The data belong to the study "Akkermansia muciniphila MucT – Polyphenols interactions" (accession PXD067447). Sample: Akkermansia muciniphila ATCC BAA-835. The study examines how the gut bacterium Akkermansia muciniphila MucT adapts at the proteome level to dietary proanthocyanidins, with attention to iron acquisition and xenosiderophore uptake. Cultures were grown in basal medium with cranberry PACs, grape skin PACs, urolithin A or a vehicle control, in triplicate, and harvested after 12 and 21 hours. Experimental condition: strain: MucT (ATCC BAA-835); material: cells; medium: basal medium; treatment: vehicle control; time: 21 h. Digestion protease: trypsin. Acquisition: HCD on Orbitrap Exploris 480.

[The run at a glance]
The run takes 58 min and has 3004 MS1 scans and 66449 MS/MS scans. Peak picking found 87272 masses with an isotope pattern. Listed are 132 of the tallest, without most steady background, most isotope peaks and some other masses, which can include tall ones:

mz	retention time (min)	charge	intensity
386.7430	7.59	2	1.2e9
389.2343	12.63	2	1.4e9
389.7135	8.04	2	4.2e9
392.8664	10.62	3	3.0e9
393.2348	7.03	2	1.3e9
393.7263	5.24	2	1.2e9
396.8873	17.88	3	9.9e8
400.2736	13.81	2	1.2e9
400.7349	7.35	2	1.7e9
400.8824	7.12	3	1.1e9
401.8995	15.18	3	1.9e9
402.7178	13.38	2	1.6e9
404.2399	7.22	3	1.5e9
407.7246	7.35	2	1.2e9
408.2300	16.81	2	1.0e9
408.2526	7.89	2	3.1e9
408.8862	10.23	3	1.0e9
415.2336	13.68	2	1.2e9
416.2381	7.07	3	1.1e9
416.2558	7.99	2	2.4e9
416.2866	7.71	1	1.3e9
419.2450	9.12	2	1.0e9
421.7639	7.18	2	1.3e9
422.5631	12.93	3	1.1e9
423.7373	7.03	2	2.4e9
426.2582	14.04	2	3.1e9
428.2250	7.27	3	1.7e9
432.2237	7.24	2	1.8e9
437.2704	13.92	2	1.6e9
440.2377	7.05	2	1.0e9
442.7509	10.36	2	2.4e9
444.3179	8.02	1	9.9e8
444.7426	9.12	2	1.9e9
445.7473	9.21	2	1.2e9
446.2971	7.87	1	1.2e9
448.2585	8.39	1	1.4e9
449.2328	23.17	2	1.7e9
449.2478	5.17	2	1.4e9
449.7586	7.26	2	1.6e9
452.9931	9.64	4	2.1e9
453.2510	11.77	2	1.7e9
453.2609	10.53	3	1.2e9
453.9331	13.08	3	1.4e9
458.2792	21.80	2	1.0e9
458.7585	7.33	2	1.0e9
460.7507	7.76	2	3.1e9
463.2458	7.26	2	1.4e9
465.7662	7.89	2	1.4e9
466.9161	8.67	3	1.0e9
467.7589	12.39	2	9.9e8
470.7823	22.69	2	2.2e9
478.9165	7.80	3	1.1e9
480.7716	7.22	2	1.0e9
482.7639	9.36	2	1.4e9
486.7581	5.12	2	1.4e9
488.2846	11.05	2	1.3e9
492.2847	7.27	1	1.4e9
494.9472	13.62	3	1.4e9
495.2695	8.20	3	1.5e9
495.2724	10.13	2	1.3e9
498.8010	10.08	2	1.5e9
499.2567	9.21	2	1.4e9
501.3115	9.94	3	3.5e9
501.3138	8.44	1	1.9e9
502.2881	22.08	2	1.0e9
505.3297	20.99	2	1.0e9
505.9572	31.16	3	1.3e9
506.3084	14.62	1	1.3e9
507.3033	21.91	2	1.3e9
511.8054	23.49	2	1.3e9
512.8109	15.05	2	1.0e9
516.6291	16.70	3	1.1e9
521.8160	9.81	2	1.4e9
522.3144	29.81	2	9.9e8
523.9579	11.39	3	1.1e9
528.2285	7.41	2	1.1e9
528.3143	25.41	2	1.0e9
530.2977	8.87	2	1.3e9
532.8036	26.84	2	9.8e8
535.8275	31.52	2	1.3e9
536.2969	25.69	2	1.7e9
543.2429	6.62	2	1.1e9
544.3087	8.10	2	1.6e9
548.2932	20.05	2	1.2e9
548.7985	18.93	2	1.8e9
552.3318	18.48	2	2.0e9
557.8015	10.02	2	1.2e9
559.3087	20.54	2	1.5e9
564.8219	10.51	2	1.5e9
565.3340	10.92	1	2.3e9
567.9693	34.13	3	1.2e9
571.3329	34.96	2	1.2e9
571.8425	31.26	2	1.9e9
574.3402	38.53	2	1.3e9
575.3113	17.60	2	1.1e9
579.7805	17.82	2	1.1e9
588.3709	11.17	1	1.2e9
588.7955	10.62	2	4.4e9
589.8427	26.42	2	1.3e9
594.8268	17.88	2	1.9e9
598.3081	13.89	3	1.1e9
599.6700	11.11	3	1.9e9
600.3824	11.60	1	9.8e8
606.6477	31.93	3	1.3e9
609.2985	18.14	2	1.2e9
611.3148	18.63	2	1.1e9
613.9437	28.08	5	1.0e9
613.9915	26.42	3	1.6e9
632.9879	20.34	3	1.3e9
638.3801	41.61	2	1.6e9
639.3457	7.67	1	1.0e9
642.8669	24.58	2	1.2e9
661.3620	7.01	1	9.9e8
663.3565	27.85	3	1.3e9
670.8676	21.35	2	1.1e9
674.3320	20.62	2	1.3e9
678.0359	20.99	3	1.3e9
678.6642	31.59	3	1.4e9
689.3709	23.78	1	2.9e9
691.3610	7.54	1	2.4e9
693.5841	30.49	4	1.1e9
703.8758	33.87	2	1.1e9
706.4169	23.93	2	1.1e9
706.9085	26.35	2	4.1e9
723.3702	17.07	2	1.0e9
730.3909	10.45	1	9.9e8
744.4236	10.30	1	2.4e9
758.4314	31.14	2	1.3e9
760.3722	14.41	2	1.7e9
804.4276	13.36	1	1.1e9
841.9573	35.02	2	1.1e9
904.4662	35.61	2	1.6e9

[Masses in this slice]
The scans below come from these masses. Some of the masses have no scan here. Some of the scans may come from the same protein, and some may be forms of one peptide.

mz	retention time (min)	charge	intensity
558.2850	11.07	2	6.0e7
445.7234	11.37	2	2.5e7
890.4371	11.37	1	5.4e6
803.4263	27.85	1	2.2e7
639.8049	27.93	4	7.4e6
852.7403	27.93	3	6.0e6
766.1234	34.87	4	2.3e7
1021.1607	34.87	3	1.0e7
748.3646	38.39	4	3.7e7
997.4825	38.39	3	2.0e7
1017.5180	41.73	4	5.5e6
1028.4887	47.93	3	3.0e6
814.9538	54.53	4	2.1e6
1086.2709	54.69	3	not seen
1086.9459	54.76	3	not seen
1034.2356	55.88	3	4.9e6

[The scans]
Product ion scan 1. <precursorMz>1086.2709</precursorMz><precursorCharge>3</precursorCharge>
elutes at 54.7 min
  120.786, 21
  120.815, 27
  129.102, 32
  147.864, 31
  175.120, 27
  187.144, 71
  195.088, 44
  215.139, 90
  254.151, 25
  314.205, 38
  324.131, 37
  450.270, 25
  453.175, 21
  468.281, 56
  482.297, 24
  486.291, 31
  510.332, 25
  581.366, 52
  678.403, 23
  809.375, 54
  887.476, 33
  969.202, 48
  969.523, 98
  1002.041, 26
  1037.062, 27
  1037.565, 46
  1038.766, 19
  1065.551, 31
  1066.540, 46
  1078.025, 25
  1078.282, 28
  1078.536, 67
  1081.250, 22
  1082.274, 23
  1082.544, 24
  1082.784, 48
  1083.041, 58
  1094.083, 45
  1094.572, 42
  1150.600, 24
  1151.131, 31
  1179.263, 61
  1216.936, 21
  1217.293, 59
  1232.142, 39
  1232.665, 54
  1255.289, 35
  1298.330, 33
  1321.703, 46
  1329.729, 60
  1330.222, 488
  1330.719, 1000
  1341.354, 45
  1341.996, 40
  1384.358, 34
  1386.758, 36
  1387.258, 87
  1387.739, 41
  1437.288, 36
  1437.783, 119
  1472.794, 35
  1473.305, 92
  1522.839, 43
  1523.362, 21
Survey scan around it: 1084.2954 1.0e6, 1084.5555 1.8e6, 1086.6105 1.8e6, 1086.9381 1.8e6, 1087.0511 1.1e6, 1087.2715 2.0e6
Best match: TLVATLPVYLNALTGMGVHVVTVNDYLARR - 0.60; else other - 0.40
From: Protein translocase subunit SecA (secA, B2UPV6), if the peptide is right
Peaks accounted for: 175.12 y1, 187.14 a2, 215.14 b2, 314.21 b3, 468.28 b5-H2O, 486.29 b5, 581.37 b6-H2O, 678.40 y5, 1232.67 b24++, 1329.73 y24++

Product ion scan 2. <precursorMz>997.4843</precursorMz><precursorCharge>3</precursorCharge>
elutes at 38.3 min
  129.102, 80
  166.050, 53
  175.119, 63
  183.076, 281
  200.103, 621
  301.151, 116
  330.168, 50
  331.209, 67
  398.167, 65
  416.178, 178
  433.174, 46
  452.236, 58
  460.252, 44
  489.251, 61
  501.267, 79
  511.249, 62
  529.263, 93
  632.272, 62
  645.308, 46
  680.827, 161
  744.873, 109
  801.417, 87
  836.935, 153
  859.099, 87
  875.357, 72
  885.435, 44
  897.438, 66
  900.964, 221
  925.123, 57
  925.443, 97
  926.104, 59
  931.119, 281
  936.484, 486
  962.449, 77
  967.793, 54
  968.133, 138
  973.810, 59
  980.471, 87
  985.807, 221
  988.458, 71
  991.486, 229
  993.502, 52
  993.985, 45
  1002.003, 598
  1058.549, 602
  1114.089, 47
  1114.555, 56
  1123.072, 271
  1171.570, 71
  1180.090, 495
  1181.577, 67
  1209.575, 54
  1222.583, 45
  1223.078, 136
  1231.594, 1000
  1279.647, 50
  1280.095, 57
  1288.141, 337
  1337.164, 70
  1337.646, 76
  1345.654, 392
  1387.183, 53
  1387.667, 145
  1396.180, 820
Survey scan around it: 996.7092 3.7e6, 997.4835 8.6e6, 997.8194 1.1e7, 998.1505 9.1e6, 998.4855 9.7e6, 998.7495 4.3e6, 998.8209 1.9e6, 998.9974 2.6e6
Best match: AQTDLCNELMAQALKAQEEGRTEEVGR - 0.99
From: Protein translocase subunit SecA (secA, B2UPV6)
Peaks accounted for: 175.12 y1, 183.08 b2-NH3, 200.10 b2, 301.15 b3, 330.17 int(TDL), 331.21 y3, 398.17 b4-H2O, 416.18 b4, 433.17 int(TDLC), 452.24 y8++, 460.25 y4, 501.27 a5, 511.25 b5-H2O, 529.26 b5, 632.27 b6, 645.31 y11++, 680.83 y12++, 744.87 y13++, 801.42 y14++, 836.94 y15++, 875.36 b8, 897.44 y24+++, 900.96 y16++, 931.12 y25+++, 936.48 y17++, 973.81 y26+++, 991.49 parent-H2O+++, 1002.00 y18++, 1058.55 y19++, 1114.56 y20-NH3++, 1123.07 y20++, 1171.57 y21-NH3++, 1180.09 y21++, 1222.58 y22-H2O++, 1223.08 y22-NH3++, 1231.59 y22++, 1288.14 y23++, 1345.65 y24++, 1387.67 y25-NH3++, 1396.18 y25++

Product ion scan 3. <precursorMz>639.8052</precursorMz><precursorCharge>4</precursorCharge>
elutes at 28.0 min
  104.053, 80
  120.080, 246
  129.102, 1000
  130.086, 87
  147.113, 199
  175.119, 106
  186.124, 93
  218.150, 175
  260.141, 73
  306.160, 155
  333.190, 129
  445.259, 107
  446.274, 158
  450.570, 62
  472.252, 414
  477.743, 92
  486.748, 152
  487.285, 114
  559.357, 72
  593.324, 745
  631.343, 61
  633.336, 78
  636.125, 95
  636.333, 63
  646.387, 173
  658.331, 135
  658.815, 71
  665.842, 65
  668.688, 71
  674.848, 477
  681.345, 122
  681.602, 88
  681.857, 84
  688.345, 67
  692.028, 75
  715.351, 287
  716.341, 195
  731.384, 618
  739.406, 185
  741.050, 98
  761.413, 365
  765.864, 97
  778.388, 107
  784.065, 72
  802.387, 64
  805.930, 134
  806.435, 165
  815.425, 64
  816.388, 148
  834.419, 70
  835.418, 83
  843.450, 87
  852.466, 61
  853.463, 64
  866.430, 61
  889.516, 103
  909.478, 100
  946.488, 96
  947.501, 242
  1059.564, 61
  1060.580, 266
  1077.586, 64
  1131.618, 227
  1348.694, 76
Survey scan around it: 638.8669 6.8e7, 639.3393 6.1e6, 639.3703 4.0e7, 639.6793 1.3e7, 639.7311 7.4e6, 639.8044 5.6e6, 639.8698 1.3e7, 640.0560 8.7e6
Best match: LKEEMFFTVDEKTHDADLMEK - 0.90
From: Protein translocase subunit SecA (secA, B2UPV6)
Peaks accounted for: 104.05 immonium M, 120.08 immonium F, 129.10 y1-H2O, 130.09 y1-NH3, 147.11 y1, 658.82 y11++, 688.35 y6-H2O, 765.86 y13++, 778.39 b6, 816.39 y14++

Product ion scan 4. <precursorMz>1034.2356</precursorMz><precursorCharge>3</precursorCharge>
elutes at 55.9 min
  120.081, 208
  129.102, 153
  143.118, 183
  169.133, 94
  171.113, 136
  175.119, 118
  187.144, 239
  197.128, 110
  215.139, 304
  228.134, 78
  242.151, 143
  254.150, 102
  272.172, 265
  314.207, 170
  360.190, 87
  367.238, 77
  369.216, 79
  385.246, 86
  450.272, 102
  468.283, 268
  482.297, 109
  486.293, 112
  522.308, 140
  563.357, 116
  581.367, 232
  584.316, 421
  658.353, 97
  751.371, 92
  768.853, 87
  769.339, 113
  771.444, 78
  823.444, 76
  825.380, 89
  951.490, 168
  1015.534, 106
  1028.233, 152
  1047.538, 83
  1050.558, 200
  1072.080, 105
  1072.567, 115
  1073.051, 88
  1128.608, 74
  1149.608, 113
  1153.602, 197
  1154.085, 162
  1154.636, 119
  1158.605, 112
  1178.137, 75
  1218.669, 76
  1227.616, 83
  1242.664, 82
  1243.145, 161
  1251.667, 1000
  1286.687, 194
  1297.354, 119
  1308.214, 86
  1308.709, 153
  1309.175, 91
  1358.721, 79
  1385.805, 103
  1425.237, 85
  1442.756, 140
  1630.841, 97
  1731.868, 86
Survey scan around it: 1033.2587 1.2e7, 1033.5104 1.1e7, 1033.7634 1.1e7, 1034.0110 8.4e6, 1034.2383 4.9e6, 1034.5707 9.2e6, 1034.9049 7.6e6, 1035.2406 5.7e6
Best match: TLVATLPVYLNALTGMGVHVVTVNDYLAR - 0.99
From: Protein translocase subunit SecA (secA, B2UPV6)
Peaks accounted for: 143.12 int(VA-CO), 171.11 int(VA), 175.12 y1, 187.14 a2, 197.13 b2-H2O, 215.14 b2, 228.13 int(LN), 314.21 b3, 360.19 int(PVY), 367.24 b4-H2O, 385.25 b4, 468.28 b5-H2O, 486.29 b5, 522.31 y4, 581.37 b6-H2O, 658.35 int(PVYLNA), 751.37 y6, 951.49 y8, 1015.53 y19++, 1028.23 parent-H2O+++, 1050.56 y9, 1072.08 y20++, 1149.61 y10, 1153.60 y21++, 1242.66 y23-H2O++, 1243.15 y23-NH3++, 1251.67 y23++, 1286.69 y11, 1308.21 y24++, 1308.71 y24++ iso1, 1358.72 y25++, 1442.76 y13, 1630.84 y15, 1731.87 y16

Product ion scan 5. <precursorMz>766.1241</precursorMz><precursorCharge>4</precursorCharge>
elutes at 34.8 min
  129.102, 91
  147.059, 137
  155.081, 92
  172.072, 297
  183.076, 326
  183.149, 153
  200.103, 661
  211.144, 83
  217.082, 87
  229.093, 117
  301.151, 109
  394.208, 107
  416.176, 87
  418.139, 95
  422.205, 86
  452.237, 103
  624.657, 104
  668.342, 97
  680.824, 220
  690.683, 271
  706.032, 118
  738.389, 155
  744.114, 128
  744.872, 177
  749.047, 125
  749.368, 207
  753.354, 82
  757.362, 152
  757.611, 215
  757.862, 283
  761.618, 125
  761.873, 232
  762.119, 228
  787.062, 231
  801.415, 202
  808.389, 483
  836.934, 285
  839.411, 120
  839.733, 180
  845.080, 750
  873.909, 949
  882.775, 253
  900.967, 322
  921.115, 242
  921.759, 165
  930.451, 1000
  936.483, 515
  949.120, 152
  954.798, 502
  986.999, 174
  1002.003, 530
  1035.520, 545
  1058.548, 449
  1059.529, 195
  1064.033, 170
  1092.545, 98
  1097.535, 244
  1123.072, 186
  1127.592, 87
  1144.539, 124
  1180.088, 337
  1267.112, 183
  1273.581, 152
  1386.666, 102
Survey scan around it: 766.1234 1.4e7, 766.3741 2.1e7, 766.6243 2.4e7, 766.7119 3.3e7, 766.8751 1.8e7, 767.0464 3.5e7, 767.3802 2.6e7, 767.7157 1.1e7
Against scan 2, this peptide measures about 71.04 Da heavier. Shared peaks include scan 2's y14++, y15++, y16++, y17++, y18++, y19++, y20++ and y21++. Moved by the same mass, divided by the ion's charge: scan 2's y22++ to 1267.11, y24+++ to 921.12, y25+++ to 954.80.
Best match: AQTDLC[Propionamide]NELMAQALKAQEEGRTEEVGR - 0.90
From: Protein translocase subunit SecA (secA, B2UPV6)
Peaks accounted for: 183.08 b2-NH3, 200.10 b2, 217.08 int(TD), 301.15 b3, 416.18 b4, 418.14 int(C[Propionamide]NE), 452.24 y8++, 624.66 y17+++, 668.34 y18+++, 680.82 y12++, 706.03 y19+++, 744.87 y13++, 749.05 y20+++, 761.62 parent-H2O++++, 761.87 parent-NH3++++, 762.12 parent-NH3++++ iso1, 787.06 y21+++, 801.42 y14++, 836.93 y15++, 845.08 y22+++, 882.78 y23+++, 900.97 y16++, 921.12 y24+++, 936.48 y17++, 954.80 y25+++, 1002.00 y18++, 1058.55 y19++, 1123.07 y20++, 1180.09 y21++, 1267.11 y22++

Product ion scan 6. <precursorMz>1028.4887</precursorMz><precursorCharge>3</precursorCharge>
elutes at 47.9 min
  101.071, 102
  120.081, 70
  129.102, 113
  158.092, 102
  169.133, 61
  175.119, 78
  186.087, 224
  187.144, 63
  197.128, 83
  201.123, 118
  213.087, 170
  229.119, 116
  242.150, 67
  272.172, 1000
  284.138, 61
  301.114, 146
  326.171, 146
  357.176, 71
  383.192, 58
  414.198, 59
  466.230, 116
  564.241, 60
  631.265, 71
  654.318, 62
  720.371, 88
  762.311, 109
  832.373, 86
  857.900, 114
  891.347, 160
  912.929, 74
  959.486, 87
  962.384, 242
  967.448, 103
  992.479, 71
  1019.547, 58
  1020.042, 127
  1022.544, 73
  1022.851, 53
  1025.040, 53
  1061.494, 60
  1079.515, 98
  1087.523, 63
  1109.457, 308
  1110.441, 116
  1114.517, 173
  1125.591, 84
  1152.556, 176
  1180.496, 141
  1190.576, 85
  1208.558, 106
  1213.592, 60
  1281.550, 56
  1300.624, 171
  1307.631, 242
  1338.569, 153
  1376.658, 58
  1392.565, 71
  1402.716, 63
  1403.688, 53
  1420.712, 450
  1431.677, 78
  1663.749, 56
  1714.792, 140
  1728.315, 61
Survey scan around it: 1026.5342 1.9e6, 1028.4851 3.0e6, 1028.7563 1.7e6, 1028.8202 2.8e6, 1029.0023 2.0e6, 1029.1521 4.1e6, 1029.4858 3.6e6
Best match: EVISPGHPEDFVLPDLGTAFAEMDEDPR - 0.90
From: Protein translocase subunit SecA (secA, B2UPV6)
Peaks accounted for: 120.08 immonium F, 158.09 y1-NH3, 175.12 y1, 201.12 a2, 213.09 int(PD), 229.12 b2, 272.17 y2, 326.17 int(LPD), 383.19 int(PDLG), 631.27 y5, 654.32 b12++, 720.37 b7, 762.31 y6, 832.37 y15++, 891.35 y7, 962.38 y8, 1061.49 b10, 1109.46 y9, 1152.56 b22-H2O++, 1180.50 y10, 1208.56 b11, 1281.55 y11, 1307.63 b12, 1338.57 y12, 1402.72 b13-H2O, 1420.71 b13, 1663.75 y15
Probably co-isolated: TLQPWMSVFYDETGAVGR [z=2] - 967.45 y9, 1114.52 y10, 1213.59 y11, 1300.62 y12, 1714.79 y15

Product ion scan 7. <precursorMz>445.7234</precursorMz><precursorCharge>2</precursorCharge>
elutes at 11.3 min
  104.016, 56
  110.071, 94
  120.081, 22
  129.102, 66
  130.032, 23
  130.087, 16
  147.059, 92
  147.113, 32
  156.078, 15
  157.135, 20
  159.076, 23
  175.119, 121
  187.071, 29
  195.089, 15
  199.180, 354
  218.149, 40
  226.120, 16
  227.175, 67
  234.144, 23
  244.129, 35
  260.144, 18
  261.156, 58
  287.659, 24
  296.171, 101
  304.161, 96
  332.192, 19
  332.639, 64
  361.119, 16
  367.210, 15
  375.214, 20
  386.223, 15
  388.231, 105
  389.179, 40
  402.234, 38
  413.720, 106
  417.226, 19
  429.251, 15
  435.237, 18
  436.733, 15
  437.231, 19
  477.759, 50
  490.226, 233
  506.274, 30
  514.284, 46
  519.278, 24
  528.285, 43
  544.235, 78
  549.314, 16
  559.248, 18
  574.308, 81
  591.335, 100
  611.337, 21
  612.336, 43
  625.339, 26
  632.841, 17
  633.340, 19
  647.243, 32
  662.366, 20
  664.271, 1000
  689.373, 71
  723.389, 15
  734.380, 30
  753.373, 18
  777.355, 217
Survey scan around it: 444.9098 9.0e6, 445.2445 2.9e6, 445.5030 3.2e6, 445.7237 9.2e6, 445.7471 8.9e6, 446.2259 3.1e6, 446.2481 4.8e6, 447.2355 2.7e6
Best match: LLC[Propionamide]GEER - 0.90
From: Protein translocase subunit SecA (secA, B2UPV6)
Peaks accounted for: 159.08 int(GE-CO), 175.12 y1, 187.07 int(GE), 199.18 a2, 227.18 b2, 304.16 y2, 332.64 y5++, 361.12 int(C[Propionamide]GE), 389.18 y6++, 490.23 y4, 647.24 y5-NH3, 664.27 y5, 777.36 y6

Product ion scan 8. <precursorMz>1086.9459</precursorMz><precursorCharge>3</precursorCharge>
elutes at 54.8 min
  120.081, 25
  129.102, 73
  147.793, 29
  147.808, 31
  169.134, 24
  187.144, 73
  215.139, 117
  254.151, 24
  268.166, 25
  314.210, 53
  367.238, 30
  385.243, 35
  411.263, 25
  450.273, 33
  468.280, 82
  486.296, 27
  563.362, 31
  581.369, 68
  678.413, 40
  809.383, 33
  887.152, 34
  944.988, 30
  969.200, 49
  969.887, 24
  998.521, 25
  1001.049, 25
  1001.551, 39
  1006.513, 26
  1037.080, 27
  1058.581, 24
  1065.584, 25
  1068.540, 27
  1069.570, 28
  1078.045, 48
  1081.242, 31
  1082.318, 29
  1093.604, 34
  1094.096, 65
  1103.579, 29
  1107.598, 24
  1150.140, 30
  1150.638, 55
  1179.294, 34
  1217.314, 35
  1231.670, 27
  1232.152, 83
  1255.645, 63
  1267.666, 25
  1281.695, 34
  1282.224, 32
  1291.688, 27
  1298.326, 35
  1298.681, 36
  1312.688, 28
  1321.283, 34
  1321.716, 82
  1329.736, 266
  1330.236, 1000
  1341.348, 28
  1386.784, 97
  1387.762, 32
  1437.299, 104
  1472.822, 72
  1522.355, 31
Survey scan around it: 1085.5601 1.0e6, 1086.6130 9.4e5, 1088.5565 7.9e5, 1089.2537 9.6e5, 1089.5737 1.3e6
Best match: TLVATLPVYLN[Deamidated]ALTGMGVHVVTVNDYLARR picked at isotope +1 - 0.70; else TLVATLPVYLNALTGMGVHVVTVN[Deamidated]DYLARR picked at isotope +1 - 0.15; else other - 0.15
From: Protein translocase subunit SecA (secA, B2UPV6)
Fragments explained for the leading candidate: 187.14 a2, 215.14 b2, 314.21 b3, 367.24 b4-H2O, 385.24 b4, 411.26 int(TLPV), 468.28 b5-H2O, 486.30 b5, 581.37 b6-H2O, 678.41 y5, 1001.05 y18++, 1001.55 y18++ iso1, 1094.10 y20++, 1107.60 y9, 1150.64 y21++, 1232.15 y22++, 1281.70 y23++, 1321.72 y24-NH3++, 1330.24 y24++, 1386.78 y25++, 1437.30 y26++, 1472.82 y27++, 1522.36 y28++

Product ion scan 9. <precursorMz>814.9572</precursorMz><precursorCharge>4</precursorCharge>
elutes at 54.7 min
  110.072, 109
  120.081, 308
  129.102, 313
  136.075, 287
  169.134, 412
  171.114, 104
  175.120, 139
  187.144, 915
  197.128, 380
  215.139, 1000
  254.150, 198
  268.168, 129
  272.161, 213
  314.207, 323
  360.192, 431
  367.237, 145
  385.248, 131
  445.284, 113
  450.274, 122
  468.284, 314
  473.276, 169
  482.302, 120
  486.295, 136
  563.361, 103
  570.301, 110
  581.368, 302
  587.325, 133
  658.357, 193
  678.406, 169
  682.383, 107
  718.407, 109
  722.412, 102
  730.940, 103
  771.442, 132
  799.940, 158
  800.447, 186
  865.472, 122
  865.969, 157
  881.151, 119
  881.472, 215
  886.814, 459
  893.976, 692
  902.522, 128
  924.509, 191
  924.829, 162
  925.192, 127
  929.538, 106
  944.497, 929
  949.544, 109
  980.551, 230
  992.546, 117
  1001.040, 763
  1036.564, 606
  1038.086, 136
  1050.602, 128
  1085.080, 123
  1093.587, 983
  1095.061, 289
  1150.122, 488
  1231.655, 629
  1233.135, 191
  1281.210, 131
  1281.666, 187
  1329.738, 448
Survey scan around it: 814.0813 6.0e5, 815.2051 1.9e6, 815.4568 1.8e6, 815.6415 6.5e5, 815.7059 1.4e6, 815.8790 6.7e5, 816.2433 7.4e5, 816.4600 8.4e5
Against scan 4, the neutral mass is about 156.11 Da heavier. Shared peaks include scan 4's b2, b3, b4, b5 and y1. Moved by the same mass, divided by the ion's charge: scan 4's y4 to 678.41 (y5 here), y19++ to 1093.59 (y20++ here), y20++ to 1150.12 (y21++ here), y21++ to 1231.66 (y22++ here), y23++ to 1329.74 (y24++ here).
Best match: TLVATLPVYLNALTGMGVHVVTVNDYLARR - 0.99
From: Protein translocase subunit SecA (secA, B2UPV6)
Peaks accounted for: 110.07 immonium H, 136.08 immonium Y, 171.11 int(VA), 175.12 y1, 187.14 a2, 197.13 b2-H2O, 215.14 b2, 254.15 int(VAT-H2O), 272.16 int(VAT), 314.21 b3, 360.19 int(PVY), 367.24 b4-H2O, 385.25 b4, 468.28 b5-H2O, 473.28 int(LPVY), 486.30 b5, 581.37 b6-H2O, 587.33 int(PVYLN), 658.36 int(PVYLNA), 678.41 y5, 771.44 y13++, 799.94 y14++, 800.45 y14++ iso1, 865.47 y15++, 865.97 y15++ iso1, 886.81 y24+++, 893.98 y16++, 924.51 y25+++, 944.50 y17++, 1001.04 y18++, 1036.56 y19++, 1085.08 y20-NH3++, 1093.59 y20++, 1150.12 y21++, 1231.66 y22++, 1281.21 y23++, 1281.67 b25-NH3++, 1329.74 y24++

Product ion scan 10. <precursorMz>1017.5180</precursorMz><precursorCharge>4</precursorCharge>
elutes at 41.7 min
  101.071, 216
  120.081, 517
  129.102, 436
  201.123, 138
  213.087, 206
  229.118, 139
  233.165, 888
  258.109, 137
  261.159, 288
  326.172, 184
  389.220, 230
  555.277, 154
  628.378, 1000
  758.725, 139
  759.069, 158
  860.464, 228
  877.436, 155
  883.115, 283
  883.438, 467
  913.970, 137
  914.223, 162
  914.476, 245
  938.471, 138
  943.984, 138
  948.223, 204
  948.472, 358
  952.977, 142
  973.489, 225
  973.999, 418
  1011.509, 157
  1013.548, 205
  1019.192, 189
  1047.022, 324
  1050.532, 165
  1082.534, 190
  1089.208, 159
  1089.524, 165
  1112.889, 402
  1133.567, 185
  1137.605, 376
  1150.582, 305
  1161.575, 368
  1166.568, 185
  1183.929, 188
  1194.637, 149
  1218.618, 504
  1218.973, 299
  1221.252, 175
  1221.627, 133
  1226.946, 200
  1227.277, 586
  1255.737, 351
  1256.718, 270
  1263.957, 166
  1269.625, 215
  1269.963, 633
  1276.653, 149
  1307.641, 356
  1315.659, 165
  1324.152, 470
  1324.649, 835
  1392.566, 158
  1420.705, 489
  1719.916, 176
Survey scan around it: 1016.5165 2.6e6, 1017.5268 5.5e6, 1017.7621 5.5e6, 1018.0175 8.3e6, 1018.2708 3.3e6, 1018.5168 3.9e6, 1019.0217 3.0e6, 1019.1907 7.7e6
Compared with scan 6, the neutral mass is about 983.60 Da heavier. Recurring here: that scan's b2, b12 and b13. Shifted by that mass, divided by the ion's charge: that scan's y15++ to 1324.15 (y23++ here).
Best match: EVISPGHPEDFVLPDLGTAFAEMDEDPRLTEKDKLR - 0.60; else other - 0.40
From: Protein translocase subunit SecA (secA, B2UPV6), if the peptide is right
Peaks accounted for: 120.08 immonium F, 201.12 a2, 229.12 b2, 326.17 int(LPD), 555.28 int(PDLGTA), 628.38 y10++, 883.12 y23+++, 973.49 y16++, 974.00 y16++ iso1, 1047.02 y17++, 1082.53 y18++, 1161.58 b22++, 1255.74 y10, 1307.64 b12, 1315.66 y23-NH3++, 1324.15 y23++, 1324.65 y23++ iso1, 1420.71 b13

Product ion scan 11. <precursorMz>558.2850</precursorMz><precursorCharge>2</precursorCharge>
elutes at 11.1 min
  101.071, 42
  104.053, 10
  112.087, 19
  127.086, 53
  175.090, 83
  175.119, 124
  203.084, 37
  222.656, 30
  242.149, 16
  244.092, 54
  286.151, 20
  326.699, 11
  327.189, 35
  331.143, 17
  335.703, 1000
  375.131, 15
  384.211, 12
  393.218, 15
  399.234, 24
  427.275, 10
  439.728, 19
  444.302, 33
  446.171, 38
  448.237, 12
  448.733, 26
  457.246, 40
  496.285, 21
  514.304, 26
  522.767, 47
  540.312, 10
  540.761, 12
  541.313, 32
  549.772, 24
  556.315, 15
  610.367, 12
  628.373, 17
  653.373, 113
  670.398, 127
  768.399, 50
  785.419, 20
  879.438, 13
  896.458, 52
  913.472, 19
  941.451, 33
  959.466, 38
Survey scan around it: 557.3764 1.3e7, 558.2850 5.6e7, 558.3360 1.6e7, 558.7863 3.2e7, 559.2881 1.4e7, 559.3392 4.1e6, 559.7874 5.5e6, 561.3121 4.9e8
Best match: AMQDPELRR - 0.99
From: Protein translocase subunit SecA (secA, B2UPV6)
Peaks accounted for: 101.07 immonium Q, 104.05 immonium M, 112.09 immonium R-NH3, 175.09 a2, 175.12 y1, 203.08 b2, 244.09 int(QD), 326.70 y5-H2O++, 327.19 y5-NH3++, 331.14 b3, 335.70 y5++, 375.13 int(MQD), 384.21 y6-H2O++, 393.22 y6++, 399.23 int(ELR), 427.28 y3-NH3, 444.30 y3, 446.17 b4, 448.24 y7-H2O++, 448.73 y7-NH3++, 457.25 y7++, 496.29 int(PELR), 522.77 y8++, 549.77 parent-NH3++, 556.32 y4-NH3, 653.37 y5-NH3, 670.40 y5, 768.40 y6-NH3, 785.42 y6, 896.46 y7-NH3, 941.45 b8

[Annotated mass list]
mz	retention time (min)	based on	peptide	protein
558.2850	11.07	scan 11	AMQDPELRR	secA
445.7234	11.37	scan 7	LLC[Propionamide]GEER	secA
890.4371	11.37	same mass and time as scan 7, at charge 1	LLC[Propionamide]GEER	secA
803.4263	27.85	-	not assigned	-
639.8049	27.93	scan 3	LKEEMFFTVDEKTHDADLMEK	secA
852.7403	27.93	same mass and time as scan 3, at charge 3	LKEEMFFTVDEKTHDADLMEK	secA
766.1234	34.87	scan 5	AQTDLC[Propionamide]NELMAQALKAQEEGRTEEVGR	secA
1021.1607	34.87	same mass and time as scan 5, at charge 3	AQTDLC[Propionamide]NELMAQALKAQEEGRTEEVGR	secA
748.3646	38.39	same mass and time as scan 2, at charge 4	AQTDLCNELMAQALKAQEEGRTEEVGR	secA
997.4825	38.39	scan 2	AQTDLCNELMAQALKAQEEGRTEEVGR	secA
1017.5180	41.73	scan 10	EVISPGHPEDFVLPDLGTAFAEMDEDPRLTEKDKLR (uncertain)	secA, if the peptide is right
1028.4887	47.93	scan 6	EVISPGHPEDFVLPDLGTAFAEMDEDPR	secA
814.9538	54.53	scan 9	TLVATLPVYLNALTGMGVHVVTVNDYLARR	secA
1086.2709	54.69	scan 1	TLVATLPVYLNALTGMGVHVVTVNDYLARR (uncertain)	secA, if the peptide is right
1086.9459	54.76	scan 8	TLVATLPVYLN[Deamidated]ALTGMGVHVVTVNDYLARR picked at isotope +1 (uncertain)	secA
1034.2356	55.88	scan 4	TLVATLPVYLNALTGMGVHVVTVNDYLAR	secA

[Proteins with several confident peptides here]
- Scans 2, 3, 4, 5, 6, 7, 8, 9 and 11: 7 peptides of Protein translocase subunit SecA (secA, B2UPV6). These scans cover residues 146-152, 191-220, 333-359, 377-385, 406-426 and 429-456 of its 1117 residues. Scans 1 and 10 may belong here too.